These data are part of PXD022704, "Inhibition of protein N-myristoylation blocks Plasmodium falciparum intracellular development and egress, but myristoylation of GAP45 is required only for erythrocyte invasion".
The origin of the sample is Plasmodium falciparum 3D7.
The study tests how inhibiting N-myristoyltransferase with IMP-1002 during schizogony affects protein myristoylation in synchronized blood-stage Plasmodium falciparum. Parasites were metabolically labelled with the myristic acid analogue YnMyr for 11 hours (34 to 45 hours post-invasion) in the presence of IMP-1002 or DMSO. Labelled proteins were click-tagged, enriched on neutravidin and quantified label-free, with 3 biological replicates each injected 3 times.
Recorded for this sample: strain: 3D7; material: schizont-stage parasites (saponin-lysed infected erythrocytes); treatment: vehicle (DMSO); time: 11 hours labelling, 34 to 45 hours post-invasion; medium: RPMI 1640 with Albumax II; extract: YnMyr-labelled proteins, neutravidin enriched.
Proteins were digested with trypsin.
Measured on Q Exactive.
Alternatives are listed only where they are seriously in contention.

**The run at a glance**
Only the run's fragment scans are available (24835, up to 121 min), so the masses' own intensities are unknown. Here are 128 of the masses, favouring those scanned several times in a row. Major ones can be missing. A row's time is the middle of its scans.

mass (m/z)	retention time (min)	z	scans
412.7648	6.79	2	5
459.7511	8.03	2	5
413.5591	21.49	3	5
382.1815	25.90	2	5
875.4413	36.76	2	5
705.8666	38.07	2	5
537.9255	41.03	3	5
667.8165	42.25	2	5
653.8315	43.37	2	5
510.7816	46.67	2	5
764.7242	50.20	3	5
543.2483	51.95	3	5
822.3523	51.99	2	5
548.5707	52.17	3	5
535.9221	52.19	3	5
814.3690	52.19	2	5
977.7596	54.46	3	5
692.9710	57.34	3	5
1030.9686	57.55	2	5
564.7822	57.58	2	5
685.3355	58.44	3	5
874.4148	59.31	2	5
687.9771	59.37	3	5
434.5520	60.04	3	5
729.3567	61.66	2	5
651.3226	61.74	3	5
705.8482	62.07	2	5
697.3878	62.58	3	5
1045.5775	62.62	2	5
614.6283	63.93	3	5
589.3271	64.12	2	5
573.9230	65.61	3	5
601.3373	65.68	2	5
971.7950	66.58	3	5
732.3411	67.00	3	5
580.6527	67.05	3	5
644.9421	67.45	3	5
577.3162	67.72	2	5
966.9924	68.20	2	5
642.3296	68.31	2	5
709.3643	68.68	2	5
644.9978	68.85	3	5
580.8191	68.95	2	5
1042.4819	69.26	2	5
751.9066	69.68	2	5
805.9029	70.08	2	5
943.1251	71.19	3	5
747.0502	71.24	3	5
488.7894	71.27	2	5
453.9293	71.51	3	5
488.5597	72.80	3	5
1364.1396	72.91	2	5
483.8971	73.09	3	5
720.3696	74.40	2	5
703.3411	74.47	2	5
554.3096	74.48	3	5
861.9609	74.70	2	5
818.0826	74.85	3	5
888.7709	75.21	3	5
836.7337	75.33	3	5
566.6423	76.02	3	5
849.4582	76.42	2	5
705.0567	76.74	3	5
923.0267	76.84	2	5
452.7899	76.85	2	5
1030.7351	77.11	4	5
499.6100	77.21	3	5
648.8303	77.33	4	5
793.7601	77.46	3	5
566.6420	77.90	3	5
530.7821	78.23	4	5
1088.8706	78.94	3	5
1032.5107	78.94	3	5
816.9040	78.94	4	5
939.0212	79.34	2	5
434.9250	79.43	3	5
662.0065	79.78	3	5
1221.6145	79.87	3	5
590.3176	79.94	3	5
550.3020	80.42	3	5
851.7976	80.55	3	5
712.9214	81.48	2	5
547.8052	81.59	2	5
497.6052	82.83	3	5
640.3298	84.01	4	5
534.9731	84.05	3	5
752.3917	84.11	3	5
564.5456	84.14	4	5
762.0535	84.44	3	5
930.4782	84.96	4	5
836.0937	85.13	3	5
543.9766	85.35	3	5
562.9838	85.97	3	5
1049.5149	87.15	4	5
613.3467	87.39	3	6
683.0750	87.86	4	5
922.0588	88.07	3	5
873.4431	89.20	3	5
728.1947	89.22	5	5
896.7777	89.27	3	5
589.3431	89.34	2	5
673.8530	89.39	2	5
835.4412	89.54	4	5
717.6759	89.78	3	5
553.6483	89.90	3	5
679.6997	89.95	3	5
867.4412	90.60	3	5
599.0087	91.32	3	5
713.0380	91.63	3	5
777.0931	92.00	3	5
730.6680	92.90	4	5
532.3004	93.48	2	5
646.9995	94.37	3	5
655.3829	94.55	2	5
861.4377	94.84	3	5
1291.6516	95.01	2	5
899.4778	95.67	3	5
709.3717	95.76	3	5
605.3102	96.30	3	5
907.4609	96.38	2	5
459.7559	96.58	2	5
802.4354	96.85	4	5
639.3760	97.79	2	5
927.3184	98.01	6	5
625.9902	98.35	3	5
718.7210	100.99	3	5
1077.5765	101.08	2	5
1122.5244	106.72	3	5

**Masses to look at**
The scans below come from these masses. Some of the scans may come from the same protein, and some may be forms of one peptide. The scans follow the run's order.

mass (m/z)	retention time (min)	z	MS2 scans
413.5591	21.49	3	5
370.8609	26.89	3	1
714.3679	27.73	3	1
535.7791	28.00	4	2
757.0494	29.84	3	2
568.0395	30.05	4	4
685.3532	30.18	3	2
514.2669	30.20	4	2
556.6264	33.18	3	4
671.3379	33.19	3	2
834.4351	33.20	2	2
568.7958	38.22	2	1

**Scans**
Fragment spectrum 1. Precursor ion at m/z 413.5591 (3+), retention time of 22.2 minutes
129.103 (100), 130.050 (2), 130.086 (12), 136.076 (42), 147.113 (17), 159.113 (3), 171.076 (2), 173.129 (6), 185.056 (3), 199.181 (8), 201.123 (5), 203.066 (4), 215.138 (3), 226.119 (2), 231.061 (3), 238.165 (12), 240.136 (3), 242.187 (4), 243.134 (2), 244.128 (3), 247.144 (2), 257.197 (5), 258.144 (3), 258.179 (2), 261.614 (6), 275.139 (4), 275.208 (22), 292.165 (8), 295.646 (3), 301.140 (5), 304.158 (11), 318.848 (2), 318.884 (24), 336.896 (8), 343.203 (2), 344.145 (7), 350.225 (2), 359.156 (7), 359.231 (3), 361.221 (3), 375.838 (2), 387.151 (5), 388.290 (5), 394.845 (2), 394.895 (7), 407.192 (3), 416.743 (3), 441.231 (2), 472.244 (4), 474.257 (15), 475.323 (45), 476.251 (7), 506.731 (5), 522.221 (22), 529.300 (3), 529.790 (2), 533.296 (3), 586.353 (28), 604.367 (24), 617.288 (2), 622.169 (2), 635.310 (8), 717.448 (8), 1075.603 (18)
Identified fragments: y1-H2O+ = 129.103, y1-NH3+ = 130.086, Y immonium = 136.076, y1+ = 147.113, SI-CO internal = 173.129, SI internal = 201.123, DD-CO internal = 203.066, LE-CO internal = 215.138, DD internal = 231.061, y4++ = 238.165, IK internal = 242.187, LE internal = 243.134, KD internal = 244.128, y2-H2O+ = 257.197, y2-NH3+ = 258.179, b4++ = 261.614, b2-NH3+ = 275.139, y2+ = 275.208, b2+ = 292.165, DDL internal = 344.145, y6-H2O++ = 350.225, KDD internal = 359.156, y6++ = 359.231, y3+ = 388.290, b3+ = 407.192, y7++ = 416.743, y8++ = 474.257, y4+ = 475.323, b4+ = 522.221, y9-H2O++ = 529.300, y9-NH3++ = 529.790, y5-H2O+ = 586.353, y5+ = 604.367, b5-H2O+ = 617.288, b5+ = 635.310, y6+ = 717.448, y9+ = 1075.603
Best match: YKDDLESIKK 99%
From: Merozoite surface protein 1 (MSP1, Q8I0U8)

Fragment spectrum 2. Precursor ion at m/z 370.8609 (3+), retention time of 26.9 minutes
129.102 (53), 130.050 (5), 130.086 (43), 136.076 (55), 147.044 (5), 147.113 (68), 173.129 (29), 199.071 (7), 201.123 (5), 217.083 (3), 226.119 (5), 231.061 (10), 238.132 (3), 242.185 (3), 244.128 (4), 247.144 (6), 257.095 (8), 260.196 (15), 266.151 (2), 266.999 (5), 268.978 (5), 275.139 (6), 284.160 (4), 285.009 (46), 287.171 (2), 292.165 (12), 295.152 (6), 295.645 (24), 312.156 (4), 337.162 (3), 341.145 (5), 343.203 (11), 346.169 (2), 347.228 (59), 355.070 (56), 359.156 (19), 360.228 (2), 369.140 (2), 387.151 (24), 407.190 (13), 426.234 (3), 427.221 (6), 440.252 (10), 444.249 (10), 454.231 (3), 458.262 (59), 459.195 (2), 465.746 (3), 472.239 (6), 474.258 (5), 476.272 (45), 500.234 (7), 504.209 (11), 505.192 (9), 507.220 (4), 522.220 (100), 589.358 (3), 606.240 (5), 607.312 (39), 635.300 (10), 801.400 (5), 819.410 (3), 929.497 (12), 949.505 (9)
Relative to scan 1, the neutral mass is about 128.09 Da lighter. The peaks in common include that scan's b2+, b3+, b4+, b5+ and y1+. Shifted by that mass: that scan's y3+ to 260.196 (y2+ here), y4+ to 347.228 (y3+ here), y5+ to 476.272 (y4+ here), y6+ to 589.358 (y5+ here).
Identified fragments: y1-H2O+ = 129.102, y1-NH3+ = 130.086, Y immonium = 136.076, y1+ = 147.113, SI-CO internal = 173.129, ES-H2O internal = 199.071, SI internal = 201.123, ES internal = 217.083, DD internal = 231.061, y2-H2O+ = 242.185, KD internal = 244.128, y2+ = 260.196, b2-NH3+ = 275.139, b2+ = 292.165, y3+ = 347.228, KDD internal = 359.156, b3+ = 407.190, y4-H2O+ = 458.262, y8-NH3++ = 465.746, KDDL internal = 472.239, y8++ = 474.258, y4+ = 476.272, b4-H2O+ = 504.209, b4-NH3+ = 505.192, b4+ = 522.220, y5+ = 589.358, a5+ = 607.312, b5+ = 635.300, y7-H2O+ = 801.400, y7+ = 819.410, y8-H2O+ = 929.497
Best match: YKDDLESIK 99%
From: Merozoite surface protein 1 (MSP1, Q8I0U8)

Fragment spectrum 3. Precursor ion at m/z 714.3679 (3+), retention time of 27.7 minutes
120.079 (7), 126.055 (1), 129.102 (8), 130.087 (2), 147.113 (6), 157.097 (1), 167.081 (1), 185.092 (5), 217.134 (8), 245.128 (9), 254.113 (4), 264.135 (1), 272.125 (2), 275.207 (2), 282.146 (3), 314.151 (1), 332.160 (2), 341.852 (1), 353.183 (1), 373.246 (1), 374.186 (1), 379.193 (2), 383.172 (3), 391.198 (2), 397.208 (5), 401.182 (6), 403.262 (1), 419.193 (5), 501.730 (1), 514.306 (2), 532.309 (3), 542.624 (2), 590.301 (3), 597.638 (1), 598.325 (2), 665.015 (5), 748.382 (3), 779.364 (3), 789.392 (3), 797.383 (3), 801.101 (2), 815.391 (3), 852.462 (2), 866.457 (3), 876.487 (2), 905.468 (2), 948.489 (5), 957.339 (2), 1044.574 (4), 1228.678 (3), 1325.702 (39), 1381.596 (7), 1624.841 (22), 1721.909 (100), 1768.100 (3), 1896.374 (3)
Identified fragments: F immonium = 120.079, y1-H2O+ = 129.102, y1-NH3+ = 130.087, y1+ = 147.113, PS-CO internal = 157.097, PS-H2O internal = 167.081, PS internal = 185.092, a2+ = 217.134, b2+ = 245.128, PSS-H2O internal = 254.113, SPP-H2O internal = 264.135, PSS internal = 272.125, y2+ = 275.207, SPP internal = 282.146, b3-H2O+ = 314.151, b3+ = 332.160, PSPA internal = 353.183, a4+ = 391.198, PPTT internal = 397.208, b4-H2O+ = 401.182, y3+ = 403.262, b4+ = 419.193, y4+ = 532.309, y19+++ = 665.015, y6+ = 748.382, b8-H2O+ = 797.383, b8+ = 815.391, y7+ = 876.487, y18++ = 948.489, y9+ = 1044.574, y12+ = 1325.702, y15+ = 1624.841, y16+ = 1721.909
Best match: FPSSPPTTPPSPAKTDEQKK picked at isotope +1 99%
From: Merozoite surface protein 1 (MSP1, Q8I0U8)

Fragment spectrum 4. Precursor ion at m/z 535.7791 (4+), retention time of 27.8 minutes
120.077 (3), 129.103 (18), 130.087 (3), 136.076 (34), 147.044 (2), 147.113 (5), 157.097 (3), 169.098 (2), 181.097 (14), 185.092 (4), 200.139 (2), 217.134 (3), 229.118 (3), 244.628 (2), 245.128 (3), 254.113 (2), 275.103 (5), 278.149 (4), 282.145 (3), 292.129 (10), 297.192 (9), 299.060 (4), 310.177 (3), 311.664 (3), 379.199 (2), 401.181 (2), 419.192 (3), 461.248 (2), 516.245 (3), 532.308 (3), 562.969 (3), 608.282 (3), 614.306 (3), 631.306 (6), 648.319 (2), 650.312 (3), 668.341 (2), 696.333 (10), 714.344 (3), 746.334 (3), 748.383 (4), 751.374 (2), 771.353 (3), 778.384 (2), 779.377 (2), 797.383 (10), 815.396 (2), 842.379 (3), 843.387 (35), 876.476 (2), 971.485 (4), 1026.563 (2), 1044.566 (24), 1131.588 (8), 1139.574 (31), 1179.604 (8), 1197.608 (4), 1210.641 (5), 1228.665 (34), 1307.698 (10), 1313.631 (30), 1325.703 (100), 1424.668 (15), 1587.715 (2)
Identified fragments: y1-H2O+ = 129.103, y1-NH3+ = 130.087, y1+ = 147.113, PS-CO internal = 157.097, PA internal = 169.098, PS internal = 185.092, AK internal = 200.139, a2+ = 217.134, b2+ = 245.128, SPP internal = 282.145, PAK internal = 297.192, PPSP internal = 379.199, b4-H2O+ = 401.181, b4+ = 419.192, b5+ = 516.245, y4+ = 532.308, b7-H2O+ = 696.333, b7+ = 714.344, y6+ = 748.383, b8-H2O+ = 797.383, b8+ = 815.396, y7+ = 876.476, y9-H2O+ = 1026.563, y9+ = 1044.566, y10+ = 1131.588, y11-H2O+ = 1210.641, y12-H2O+ = 1307.698, y12+ = 1325.703
Best match: FPSSPPTTPPSPAKTDEQKK 99%
From: Merozoite surface protein 1 (MSP1, Q8I0U8)

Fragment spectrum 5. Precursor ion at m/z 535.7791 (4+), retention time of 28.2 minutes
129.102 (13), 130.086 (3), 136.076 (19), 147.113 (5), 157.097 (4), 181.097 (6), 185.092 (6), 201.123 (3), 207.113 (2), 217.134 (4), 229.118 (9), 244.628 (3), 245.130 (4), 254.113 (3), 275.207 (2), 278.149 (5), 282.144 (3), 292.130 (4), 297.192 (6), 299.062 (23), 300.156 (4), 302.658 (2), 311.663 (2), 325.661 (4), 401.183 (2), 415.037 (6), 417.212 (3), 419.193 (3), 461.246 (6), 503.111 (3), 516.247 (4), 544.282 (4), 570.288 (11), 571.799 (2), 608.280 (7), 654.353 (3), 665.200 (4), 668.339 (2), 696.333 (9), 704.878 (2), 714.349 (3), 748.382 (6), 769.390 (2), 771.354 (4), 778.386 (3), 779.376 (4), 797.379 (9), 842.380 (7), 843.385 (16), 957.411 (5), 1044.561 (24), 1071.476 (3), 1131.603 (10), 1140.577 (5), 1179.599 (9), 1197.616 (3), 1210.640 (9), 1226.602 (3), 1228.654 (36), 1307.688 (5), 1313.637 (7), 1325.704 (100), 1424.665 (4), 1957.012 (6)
Same precursor as scan 4 and at about the same time. Shared peaks include that scan's b4+, b5+, b7+, y1+, y6+, y9+, y10+ and y12+.
Identified fragments: y1-H2O+ = 129.102, y1-NH3+ = 130.086, y1+ = 147.113, PS-CO internal = 157.097, PS internal = 185.092, a2+ = 217.134, b2+ = 245.130, y2+ = 275.207, SPP internal = 282.144, PAK internal = 297.192, b4-H2O+ = 401.183, b4+ = 419.193, b5+ = 516.247, y12-H2O++ = 654.353, b7-H2O+ = 696.333, y13-H2O++ = 704.878, b7+ = 714.349, y6+ = 748.382, b8-H2O+ = 797.379, y9+ = 1044.561, y10+ = 1131.603, y11-H2O+ = 1210.640, y11+ = 1228.654, y12-H2O+ = 1307.688, y12+ = 1325.704
Best match: FPSSPPTTPPSPAKTDEQKK 99%
From: Merozoite surface protein 1 (MSP1, Q8I0U8)
Likely also present: IDAYM(+15.99)AQSR, 2+, precursor 535.75. Ions: b2+ = 229.118, b3+ = 300.156, y4+ = 461.246, y5+ = 608.280, y7+ = 842.380, y8+ = 957.411

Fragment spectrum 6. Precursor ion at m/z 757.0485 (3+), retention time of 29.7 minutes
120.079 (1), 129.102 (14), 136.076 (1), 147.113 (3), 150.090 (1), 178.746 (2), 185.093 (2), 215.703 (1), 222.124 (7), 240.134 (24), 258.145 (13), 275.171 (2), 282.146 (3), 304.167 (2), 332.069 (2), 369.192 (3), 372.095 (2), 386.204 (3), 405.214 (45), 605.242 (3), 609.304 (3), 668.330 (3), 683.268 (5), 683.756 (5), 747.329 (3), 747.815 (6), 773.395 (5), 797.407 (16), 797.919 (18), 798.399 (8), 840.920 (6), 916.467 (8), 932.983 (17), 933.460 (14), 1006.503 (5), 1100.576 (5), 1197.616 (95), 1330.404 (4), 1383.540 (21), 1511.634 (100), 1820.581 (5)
Identified fragments: F immonium = 120.079, y1-H2O+ = 129.102, y1+ = 147.113, PS internal = 185.093, b2-H2O+ = 240.134, b2+ = 258.145, y2+ = 275.171, SPP internal = 282.146, y3-H2O+ = 386.204, b3+ = 405.214, b13-H2O++ = 668.330, b7+ = 773.395, y15++ = 797.407, y16++ = 840.920, y8+ = 916.467, y18++ = 932.983, b18++ = 933.460, y19++ = 1006.503, y10+ = 1100.576, y11+ = 1197.616
Best match: EKFPSSPPTTPPSPAKTDEQK 99%
From: Merozoite surface protein 1 (MSP1, Q8I0U8)

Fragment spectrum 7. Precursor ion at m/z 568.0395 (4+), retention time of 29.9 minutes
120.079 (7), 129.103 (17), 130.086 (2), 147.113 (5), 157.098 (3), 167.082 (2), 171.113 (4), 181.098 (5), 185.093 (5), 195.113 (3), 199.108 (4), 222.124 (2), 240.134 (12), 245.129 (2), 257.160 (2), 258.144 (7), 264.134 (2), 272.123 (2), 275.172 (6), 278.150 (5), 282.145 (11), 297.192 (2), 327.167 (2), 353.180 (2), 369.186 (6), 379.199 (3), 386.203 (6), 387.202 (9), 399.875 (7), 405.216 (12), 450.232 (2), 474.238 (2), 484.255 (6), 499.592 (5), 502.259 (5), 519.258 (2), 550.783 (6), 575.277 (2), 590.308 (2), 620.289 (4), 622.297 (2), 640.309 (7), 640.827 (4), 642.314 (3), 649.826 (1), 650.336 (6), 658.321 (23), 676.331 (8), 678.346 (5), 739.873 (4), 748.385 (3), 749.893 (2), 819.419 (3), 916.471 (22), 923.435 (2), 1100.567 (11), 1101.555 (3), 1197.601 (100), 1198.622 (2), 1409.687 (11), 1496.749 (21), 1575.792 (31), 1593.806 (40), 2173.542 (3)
The same neutral mass as scan 6, at another charge and at about the same time. Recurring here: scan 6's b2+, b3+, y1+, y2+, y8+, y10+ and y11+.
Identified fragments: F immonium = 120.079, y1-H2O+ = 129.103, y1-NH3+ = 130.086, y1+ = 147.113, PS-CO internal = 157.098, PS-H2O internal = 167.082, PT-CO internal = 171.113, PT-H2O internal = 181.098, PS internal = 185.093, PP internal = 195.113, PT internal = 199.108, b2-H2O+ = 240.134, FP internal = 245.129, y2-H2O+ = 257.160, b2+ = 258.144, SPP-H2O internal = 264.134, PSS internal = 272.123, y2+ = 275.172, SPP internal = 282.145, PAK internal = 297.192, PSPA internal = 353.180, PPSP internal = 379.199, y3-H2O+ = 386.203, b7++ = 387.202, y11+++ = 399.875, b3+ = 405.216, y8-NH3++ = 450.232, b4-H2O+ = 484.255, y14+++ = 499.592, b4+ = 502.259, y10++ = 550.783, y11-H2O++ = 590.308, y5+ = 620.289, y12-H2O++ = 640.827, PAKTDE internal = 642.314, y12++ = 649.826, b6-H2O+ = 658.321, b6+ = 676.331, y14-H2O++ = 739.873, y6+ = 748.385, y7+ = 819.419, y8+ = 916.471, y10+ = 1100.567, y11+ = 1197.601, y14+ = 1496.749, y15-H2O+ = 1575.792, y15+ = 1593.806
Best match: EKFPSSPPTTPPSPAKTDEQK 99%
From: Merozoite surface protein 1 (MSP1, Q8I0U8)

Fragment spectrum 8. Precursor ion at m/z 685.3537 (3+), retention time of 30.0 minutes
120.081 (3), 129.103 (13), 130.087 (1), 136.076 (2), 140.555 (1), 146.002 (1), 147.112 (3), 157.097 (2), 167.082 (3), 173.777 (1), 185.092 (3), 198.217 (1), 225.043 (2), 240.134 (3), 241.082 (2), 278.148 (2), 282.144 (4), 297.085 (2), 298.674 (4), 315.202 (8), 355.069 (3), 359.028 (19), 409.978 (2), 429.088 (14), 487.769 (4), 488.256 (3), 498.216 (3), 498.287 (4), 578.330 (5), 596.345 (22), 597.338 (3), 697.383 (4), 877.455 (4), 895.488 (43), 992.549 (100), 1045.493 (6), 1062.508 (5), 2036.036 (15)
Identified fragments: F immonium = 120.081, y1-H2O+ = 129.103, y1-NH3+ = 130.087, y1+ = 147.112, b3-H2O++ = 185.092, b2-H2O+ = 241.082, SPP internal = 282.144, y6++ = 298.674, y3+ = 315.202, y10-H2O++ = 487.769, y10-NH3++ = 488.256, b4-H2O+ = 498.216, y6-H2O+ = 578.330, y6+ = 596.345, y7+ = 697.383, y9+ = 895.488, y10+ = 992.549, b9-NH3+ = 1045.493, b9+ = 1062.508
Best match: EEKEKFPSSPPTTPPSPAK 90%
From: Merozoite surface protein 1 (MSP1, Q8I0U8)

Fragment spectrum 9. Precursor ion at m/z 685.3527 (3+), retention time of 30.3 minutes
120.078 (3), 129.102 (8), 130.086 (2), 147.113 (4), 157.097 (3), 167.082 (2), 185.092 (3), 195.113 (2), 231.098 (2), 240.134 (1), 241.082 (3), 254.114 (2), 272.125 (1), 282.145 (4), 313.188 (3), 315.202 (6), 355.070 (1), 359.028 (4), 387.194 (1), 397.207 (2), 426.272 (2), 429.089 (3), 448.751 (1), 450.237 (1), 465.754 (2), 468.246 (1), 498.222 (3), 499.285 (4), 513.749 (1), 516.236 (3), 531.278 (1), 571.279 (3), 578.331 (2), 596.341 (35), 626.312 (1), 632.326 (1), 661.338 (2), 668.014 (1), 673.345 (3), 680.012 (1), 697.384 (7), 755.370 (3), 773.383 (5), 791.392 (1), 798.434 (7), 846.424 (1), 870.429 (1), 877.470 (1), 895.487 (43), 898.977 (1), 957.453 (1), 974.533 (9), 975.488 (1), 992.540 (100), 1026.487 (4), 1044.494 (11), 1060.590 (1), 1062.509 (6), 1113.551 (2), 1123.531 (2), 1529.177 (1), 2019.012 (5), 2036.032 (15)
The same precursor as scan 8 and at about the same time. Recurring here: scan 8's b9+, y1+, y3+, y6+, y7+, y9+ and y10+.
Identified fragments: F immonium = 120.078, y1-H2O+ = 129.102, y1-NH3+ = 130.086, y1+ = 147.113, b3-H2O++ = 185.092, PP internal = 195.113, a2+ = 231.098, b2-H2O+ = 241.082, PSS-H2O internal = 254.114, PSS internal = 272.125, SPP internal = 282.145, y3+ = 315.202, b3+ = 387.194, PPTT internal = 397.207, PPSPA internal = 450.237, b4-H2O+ = 498.222, y5+ = 499.285, b4+ = 516.236, y11-H2O++ = 531.278, b10-H2O++ = 571.279, y6-H2O+ = 578.331, y6+ = 596.341, b5-H2O+ = 626.312, y13++ = 632.326, y7+ = 697.384, b6-H2O+ = 773.383, b6+ = 791.392, y8+ = 798.434, b16++ = 870.429, y9-H2O+ = 877.470, y9+ = 895.487, b8-H2O+ = 957.453, y10-H2O+ = 974.533, b8+ = 975.488, y10+ = 992.540, b9-H2O+ = 1044.494, b9+ = 1062.509
Best match: EEKEKFPSSPPTTPPSPAK 99%
From: Merozoite surface protein 1 (MSP1, Q8I0U8)

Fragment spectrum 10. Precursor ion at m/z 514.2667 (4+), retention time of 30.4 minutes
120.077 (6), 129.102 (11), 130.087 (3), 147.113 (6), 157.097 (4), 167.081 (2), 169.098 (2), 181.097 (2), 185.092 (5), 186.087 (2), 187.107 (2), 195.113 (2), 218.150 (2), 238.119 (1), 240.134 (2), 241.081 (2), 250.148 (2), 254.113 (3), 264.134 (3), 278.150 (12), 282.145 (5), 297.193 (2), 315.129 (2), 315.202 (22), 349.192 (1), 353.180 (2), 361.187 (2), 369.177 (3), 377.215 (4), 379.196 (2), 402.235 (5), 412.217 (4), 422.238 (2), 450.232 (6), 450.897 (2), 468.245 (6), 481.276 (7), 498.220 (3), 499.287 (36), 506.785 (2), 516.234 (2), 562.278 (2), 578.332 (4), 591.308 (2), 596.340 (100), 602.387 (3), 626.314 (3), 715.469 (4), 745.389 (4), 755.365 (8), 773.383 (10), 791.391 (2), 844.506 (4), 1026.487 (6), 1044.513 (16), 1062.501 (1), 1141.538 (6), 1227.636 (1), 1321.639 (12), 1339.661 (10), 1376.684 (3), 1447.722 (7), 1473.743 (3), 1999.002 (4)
The same neutral mass as scan 9, at another charge and at about the same time. The peaks in common include scan 9's b4+, b6+, b9+, y1+, y3+, y5+ and y6+.
Identified fragments: y1-H2O+ = 129.102, y1-NH3+ = 130.087, y1+ = 147.113, PA internal = 169.098, b3-H2O++ = 185.092, PP internal = 195.113, y2+ = 218.150, b2-H2O+ = 241.081, y5++ = 250.148, SPP-H2O internal = 264.134, SPP internal = 282.145, y3-H2O+ = 297.193, y3+ = 315.202, y7++ = 349.192, PSPA internal = 353.180, b3-H2O+ = 369.177, PPSP internal = 379.196, y4+ = 402.235, PPSPA internal = 450.232, y5-H2O+ = 481.276, b4-H2O+ = 498.220, y5+ = 499.287, b4+ = 516.234, y6-H2O+ = 578.332, y6+ = 596.340, b5-H2O+ = 626.314, b6-H2O+ = 773.383, b6+ = 791.391, b9-H2O+ = 1044.513, b9+ = 1062.501, b10-H2O+ = 1141.538, b12-H2O+ = 1339.661
Best match: EEKEKFPSSPPTTPPSPAK 99%
From: Merozoite surface protein 1 (MSP1, Q8I0U8)

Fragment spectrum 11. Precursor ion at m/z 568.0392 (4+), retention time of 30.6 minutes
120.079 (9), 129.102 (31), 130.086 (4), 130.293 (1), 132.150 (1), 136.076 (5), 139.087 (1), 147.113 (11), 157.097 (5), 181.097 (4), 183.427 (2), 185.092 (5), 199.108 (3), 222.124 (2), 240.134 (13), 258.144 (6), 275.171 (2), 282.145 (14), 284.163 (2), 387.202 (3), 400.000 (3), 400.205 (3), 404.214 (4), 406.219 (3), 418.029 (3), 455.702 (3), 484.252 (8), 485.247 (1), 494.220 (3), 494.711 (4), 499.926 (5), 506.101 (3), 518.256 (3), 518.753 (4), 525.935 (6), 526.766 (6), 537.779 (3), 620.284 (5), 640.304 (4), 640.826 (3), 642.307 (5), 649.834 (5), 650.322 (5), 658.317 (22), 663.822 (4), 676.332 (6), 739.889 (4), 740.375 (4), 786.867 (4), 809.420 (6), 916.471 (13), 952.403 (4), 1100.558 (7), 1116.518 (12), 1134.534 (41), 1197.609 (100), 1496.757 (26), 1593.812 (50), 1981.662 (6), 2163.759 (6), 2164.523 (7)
The same precursor as scan 7. The peaks in common include that scan's y2+, y5+, y8+, y10+, y11+, y12++, y14+ and y15+.
Identified fragments: F immonium = 120.079, y1-H2O+ = 129.102, y1-NH3+ = 130.086, y1+ = 147.113, PS-CO internal = 157.097, PT-H2O internal = 181.097, PS internal = 185.092, PT internal = 199.108, b2-H2O+ = 240.134, b2+ = 258.144, y2+ = 275.171, SPP internal = 282.145, b7++ = 387.202, y3+ = 404.214, b4-H2O+ = 484.252, b4-NH3+ = 485.247, y5+ = 620.284, y12-H2O++ = 640.826, PAKTDE internal = 642.307, y12++ = 649.834, b6-H2O+ = 658.317, b6+ = 676.332, y14-H2O++ = 739.889, y14-NH3++ = 740.375, y8+ = 916.471, y10+ = 1100.558, y11+ = 1197.609, y14+ = 1496.757, y15+ = 1593.812
Best match: EKFPSSPPTTPPSPAKTDEQK 99%
From: Merozoite surface protein 1 (MSP1, Q8I0U8)

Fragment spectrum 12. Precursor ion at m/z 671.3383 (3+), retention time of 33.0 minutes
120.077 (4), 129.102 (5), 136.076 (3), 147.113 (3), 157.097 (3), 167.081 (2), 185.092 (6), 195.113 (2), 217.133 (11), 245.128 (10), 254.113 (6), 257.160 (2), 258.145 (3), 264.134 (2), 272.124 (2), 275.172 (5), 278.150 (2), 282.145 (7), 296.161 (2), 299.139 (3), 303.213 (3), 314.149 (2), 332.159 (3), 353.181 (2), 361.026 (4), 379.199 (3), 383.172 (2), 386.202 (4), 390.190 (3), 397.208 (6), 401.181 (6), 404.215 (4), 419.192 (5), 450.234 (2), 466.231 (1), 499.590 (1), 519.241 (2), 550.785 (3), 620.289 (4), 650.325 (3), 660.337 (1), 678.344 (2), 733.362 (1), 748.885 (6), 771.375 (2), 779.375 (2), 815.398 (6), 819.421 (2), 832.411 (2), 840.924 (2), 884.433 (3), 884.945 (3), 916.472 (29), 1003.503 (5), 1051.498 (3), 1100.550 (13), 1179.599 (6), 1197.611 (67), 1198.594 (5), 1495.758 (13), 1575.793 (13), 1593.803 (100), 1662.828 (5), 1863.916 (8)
Against scan 4, the neutral mass is about 128.09 Da lighter. Recurring here: that scan's b2+, b4+, b8+ and y1+. Shifted by that mass: that scan's y4+ to 404.215 (y3+ here), y6+ to 620.289 (y5+ here), y9+ to 916.472 (y8+ here), y10+ to 1003.503 (y9+ here), y12+ to 1197.611 (y11+ here).
Identified fragments: y1-H2O+ = 129.102, y1+ = 147.113, PS-CO internal = 157.097, PS-H2O internal = 167.081, PS internal = 185.092, PP internal = 195.113, a2+ = 217.133, b2+ = 245.128, PSS-H2O internal = 254.113, y2-H2O+ = 257.160, y2-NH3+ = 258.145, SPP-H2O internal = 264.134, PSS internal = 272.124, y2+ = 275.172, PPT-H2O internal = 278.150, SPP internal = 282.145, PPT internal = 296.161, b3-H2O+ = 314.149, b3+ = 332.159, PSPA internal = 353.181, PPSP internal = 379.199, y3-H2O+ = 386.202, PPTT internal = 397.208, b4-H2O+ = 401.181, y3+ = 404.215, b4+ = 419.192, y8-NH3++ = 450.234, PSSPP internal = 466.231, y4+ = 519.241, y10++ = 550.785, y5+ = 620.289, y14++ = 748.885, b8+ = 815.398, y7+ = 819.421, y16-NH3++ = 832.411, y16++ = 840.924, y17++ = 884.433, y8+ = 916.472, y9+ = 1003.503, y10+ = 1100.550, y11-H2O+ = 1179.599, y11+ = 1197.611, y15-H2O+ = 1575.793, y15+ = 1593.803, y16-H2O+ = 1662.828
Best match: FPSSPPTTPPSPAKTDEQK 99%
From: Merozoite surface protein 1 (MSP1, Q8I0U8)

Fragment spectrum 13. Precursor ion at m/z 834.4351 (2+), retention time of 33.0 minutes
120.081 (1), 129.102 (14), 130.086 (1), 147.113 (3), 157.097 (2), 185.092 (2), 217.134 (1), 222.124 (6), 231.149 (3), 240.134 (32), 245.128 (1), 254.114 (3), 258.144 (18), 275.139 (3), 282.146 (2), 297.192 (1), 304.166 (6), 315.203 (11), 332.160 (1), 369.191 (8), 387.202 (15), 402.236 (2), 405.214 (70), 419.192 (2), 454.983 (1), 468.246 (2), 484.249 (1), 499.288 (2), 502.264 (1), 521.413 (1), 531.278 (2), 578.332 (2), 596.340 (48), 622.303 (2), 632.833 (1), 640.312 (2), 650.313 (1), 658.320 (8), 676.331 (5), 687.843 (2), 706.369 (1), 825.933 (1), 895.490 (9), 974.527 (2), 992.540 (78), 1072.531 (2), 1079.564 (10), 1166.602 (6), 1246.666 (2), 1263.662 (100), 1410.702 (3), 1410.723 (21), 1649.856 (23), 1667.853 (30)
Compared with scan 9, the neutral mass is about 386.18 Da lighter. Recurring here: that scan's y1+, y3+, y5+, y6+, y9+ and y10+. Moved by the same mass: that scan's b6+ to 405.214 (b3+ here), b9+ to 676.331 (b6+ here).
Identified fragments: F immonium = 120.081, y1-H2O+ = 129.102, y1-NH3+ = 130.086, y1+ = 147.113, PS-CO internal = 157.097, PS internal = 185.092, FP-CO internal = 217.134, b2-H2O+ = 240.134, FP internal = 245.128, b2+ = 258.144, SPP internal = 282.146, y3-H2O+ = 297.192, y3+ = 315.203, FPS internal = 332.160, b3-H2O+ = 387.202, y4+ = 402.236, b3+ = 405.214, FPSS internal = 419.192, y5+ = 499.288, b4+ = 502.264, y6-H2O+ = 578.332, y6+ = 596.340, b6-H2O+ = 658.320, b6+ = 676.331, y9+ = 895.490, y10-H2O+ = 974.527, y10+ = 992.540, b10+ = 1072.531, y11+ = 1079.564, y12+ = 1166.602, y13+ = 1263.662, y14+ = 1410.723, precursor+ = 1667.853
Best match: EKFPSSPPTTPPSPAK 99%
From: Merozoite surface protein 1 (MSP1, Q8I0U8)

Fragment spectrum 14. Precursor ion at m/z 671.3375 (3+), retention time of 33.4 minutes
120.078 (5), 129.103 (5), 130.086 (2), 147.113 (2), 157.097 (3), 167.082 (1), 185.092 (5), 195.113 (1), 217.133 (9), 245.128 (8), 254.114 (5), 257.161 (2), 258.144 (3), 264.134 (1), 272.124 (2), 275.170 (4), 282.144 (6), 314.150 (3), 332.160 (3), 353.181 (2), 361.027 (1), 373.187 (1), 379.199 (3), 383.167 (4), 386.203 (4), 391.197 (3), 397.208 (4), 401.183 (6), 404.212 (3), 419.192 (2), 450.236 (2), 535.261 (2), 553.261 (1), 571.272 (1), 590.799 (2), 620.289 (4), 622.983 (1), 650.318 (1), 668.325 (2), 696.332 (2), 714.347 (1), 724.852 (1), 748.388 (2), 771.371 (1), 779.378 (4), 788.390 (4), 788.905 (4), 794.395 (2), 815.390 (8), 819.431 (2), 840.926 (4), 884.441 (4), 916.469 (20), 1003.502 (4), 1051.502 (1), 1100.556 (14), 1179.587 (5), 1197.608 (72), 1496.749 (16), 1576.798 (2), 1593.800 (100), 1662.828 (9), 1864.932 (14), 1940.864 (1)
Same precursor as scan 12 and at about the same time. Recurring here: scan 12's y7+, y8+, y9+, y10+, y11+, y15+, y16++ and y17++.
Identified fragments: F immonium = 120.078, y1-H2O+ = 129.103, y1-NH3+ = 130.086, y1+ = 147.113, PS-CO internal = 157.097, PS-H2O internal = 167.082, PS internal = 185.092, PP internal = 195.113, a2+ = 217.133, b2+ = 245.128, PSS-H2O internal = 254.114, y2-H2O+ = 257.161, y2-NH3+ = 258.144, SPP-H2O internal = 264.134, PSS internal = 272.124, y2+ = 275.170, SPP internal = 282.144, b3-H2O+ = 314.150, b3+ = 332.160, PSPA internal = 353.181, PPSP internal = 379.199, y3-H2O+ = 386.203, a4+ = 391.197, PPTT internal = 397.208, b4-H2O+ = 401.183, y3+ = 404.212, b4+ = 419.192, PPSPA internal = 450.236, y11-NH3++ = 590.799, y5+ = 620.289, b7-H2O+ = 696.332, b7+ = 714.347, y6+ = 748.388, y15-H2O++ = 788.390, y15-NH3++ = 788.905, b8+ = 815.390, y7+ = 819.431, y16++ = 840.926, y17++ = 884.441, y8+ = 916.469, y9+ = 1003.502, y10+ = 1100.556, y11-H2O+ = 1179.587, y11+ = 1197.608, y14+ = 1496.749, y15-NH3+ = 1576.798, y15+ = 1593.800, y16-H2O+ = 1662.828, y18+ = 1864.932
Best match: FPSSPPTTPPSPAKTDEQK 99%
From: Merozoite surface protein 1 (MSP1, Q8I0U8)

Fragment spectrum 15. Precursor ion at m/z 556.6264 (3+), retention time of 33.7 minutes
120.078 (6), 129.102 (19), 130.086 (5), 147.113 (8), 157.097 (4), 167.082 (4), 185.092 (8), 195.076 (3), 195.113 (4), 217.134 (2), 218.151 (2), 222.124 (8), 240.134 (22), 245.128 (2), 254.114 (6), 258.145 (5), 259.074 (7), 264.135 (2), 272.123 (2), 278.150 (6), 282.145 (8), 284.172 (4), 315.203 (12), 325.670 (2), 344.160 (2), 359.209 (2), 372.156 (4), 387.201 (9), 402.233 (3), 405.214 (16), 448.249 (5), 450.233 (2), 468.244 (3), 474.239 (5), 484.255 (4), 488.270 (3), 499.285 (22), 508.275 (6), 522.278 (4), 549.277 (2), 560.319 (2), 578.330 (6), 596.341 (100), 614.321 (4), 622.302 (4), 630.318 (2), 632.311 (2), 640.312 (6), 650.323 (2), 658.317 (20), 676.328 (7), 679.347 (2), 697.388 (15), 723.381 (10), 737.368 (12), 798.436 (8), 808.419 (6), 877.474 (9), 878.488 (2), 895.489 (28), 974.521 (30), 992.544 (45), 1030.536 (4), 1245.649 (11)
Same neutral mass as scan 13, in a different charge state. Recurring here: scan 13's b6+, y1+, y3+, y4+, y5+, y6+, y9+ and y10+.
Identified fragments: y1-H2O+ = 129.102, y1-NH3+ = 130.086, y1+ = 147.113, PS-CO internal = 157.097, PS-H2O internal = 167.082, PS internal = 185.092, PP internal = 195.113, FP-CO internal = 217.134, y2+ = 218.151, b2-H2O+ = 240.134, FP internal = 245.128, PSS-H2O internal = 254.114, b2+ = 258.145, SPP-H2O internal = 264.135, PSS internal = 272.123, SPP internal = 282.145, y3+ = 315.203, y4+ = 402.233, b3+ = 405.214, y9++ = 448.249, PPSPA internal = 450.233, b4-H2O+ = 484.255, y5+ = 499.285, y6-H2O+ = 578.330, y6+ = 596.341, b6-H2O+ = 658.317, b6+ = 676.328, y7+ = 697.388, y8+ = 798.436, y9-H2O+ = 877.474, y9+ = 895.489, y10+ = 992.544, y13-H2O+ = 1245.649
Best match: EKFPSSPPTTPPSPAK 99%
From: Merozoite surface protein 1 (MSP1, Q8I0U8)

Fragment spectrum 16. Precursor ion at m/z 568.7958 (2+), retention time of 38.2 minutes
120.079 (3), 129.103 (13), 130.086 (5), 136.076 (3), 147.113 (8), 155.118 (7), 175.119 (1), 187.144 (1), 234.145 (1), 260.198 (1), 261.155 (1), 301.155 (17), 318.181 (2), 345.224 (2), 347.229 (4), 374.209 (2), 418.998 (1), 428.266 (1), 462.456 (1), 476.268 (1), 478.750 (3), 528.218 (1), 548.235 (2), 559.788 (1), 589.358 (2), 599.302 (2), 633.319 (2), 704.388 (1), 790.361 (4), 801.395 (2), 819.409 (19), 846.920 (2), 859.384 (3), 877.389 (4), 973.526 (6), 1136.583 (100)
Compared with scan 2, this peptide measures about 26.02 Da heavier. Shared peaks include that scan's y1+, y2+, y3+, y4+, y5+ and y7+. Shifted by that mass: that scan's b2+ to 318.181, b4+ to 548.235.
Identified fragments: y1-H2O+ = 129.103, y1-NH3+ = 130.086, Y immonium = 136.076, y1+ = 147.113, y2+ = 260.198, b2-NH3+ = 301.155, b2+ = 318.181, y3+ = 347.229, y4+ = 476.268, b4+ = 548.235, precursor-H2O++ = 559.788, y5+ = 589.358, y6+ = 704.388, b6+ = 790.361, y7-H2O+ = 801.395, y7+ = 819.409, b7-H2O+ = 859.384, b7+ = 877.389, precursor+ = 1136.583
Best match: (+26.02)-YKDDLESIK 65%
From: Merozoite surface protein 1 (MSP1, Q8I0U8), if the peptide is right

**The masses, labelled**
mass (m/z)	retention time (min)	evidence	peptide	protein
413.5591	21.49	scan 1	YKDDLESIKK	MSP1
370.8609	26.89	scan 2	YKDDLESIK	MSP1
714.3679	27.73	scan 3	FPSSPPTTPPSPAKTDEQKK picked at isotope +1	MSP1
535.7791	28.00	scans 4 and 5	FPSSPPTTPPSPAKTDEQKK	MSP1
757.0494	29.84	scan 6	EKFPSSPPTTPPSPAKTDEQK	MSP1
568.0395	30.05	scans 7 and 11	EKFPSSPPTTPPSPAKTDEQK	MSP1
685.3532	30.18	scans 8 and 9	EEKEKFPSSPPTTPPSPAK	MSP1
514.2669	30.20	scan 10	EEKEKFPSSPPTTPPSPAK	MSP1
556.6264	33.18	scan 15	EKFPSSPPTTPPSPAK	MSP1
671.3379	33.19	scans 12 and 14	FPSSPPTTPPSPAKTDEQK	MSP1
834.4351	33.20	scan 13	EKFPSSPPTTPPSPAK	MSP1
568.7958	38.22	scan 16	(+26.02)-YKDDLESIK (uncertain)	MSP1, if the peptide is right

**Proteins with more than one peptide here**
- Scans 1, 2, 3, 4, 5, 6, 7, 8, 9, 10, 11, 12, 13, 14 and 15: 7 peptides of Merozoite surface protein 1 (MSP1, Q8I0U8). These scans cover residues 1455-1464 and 1468-1492 of its 1720 residues. Scan 16 may belong here too.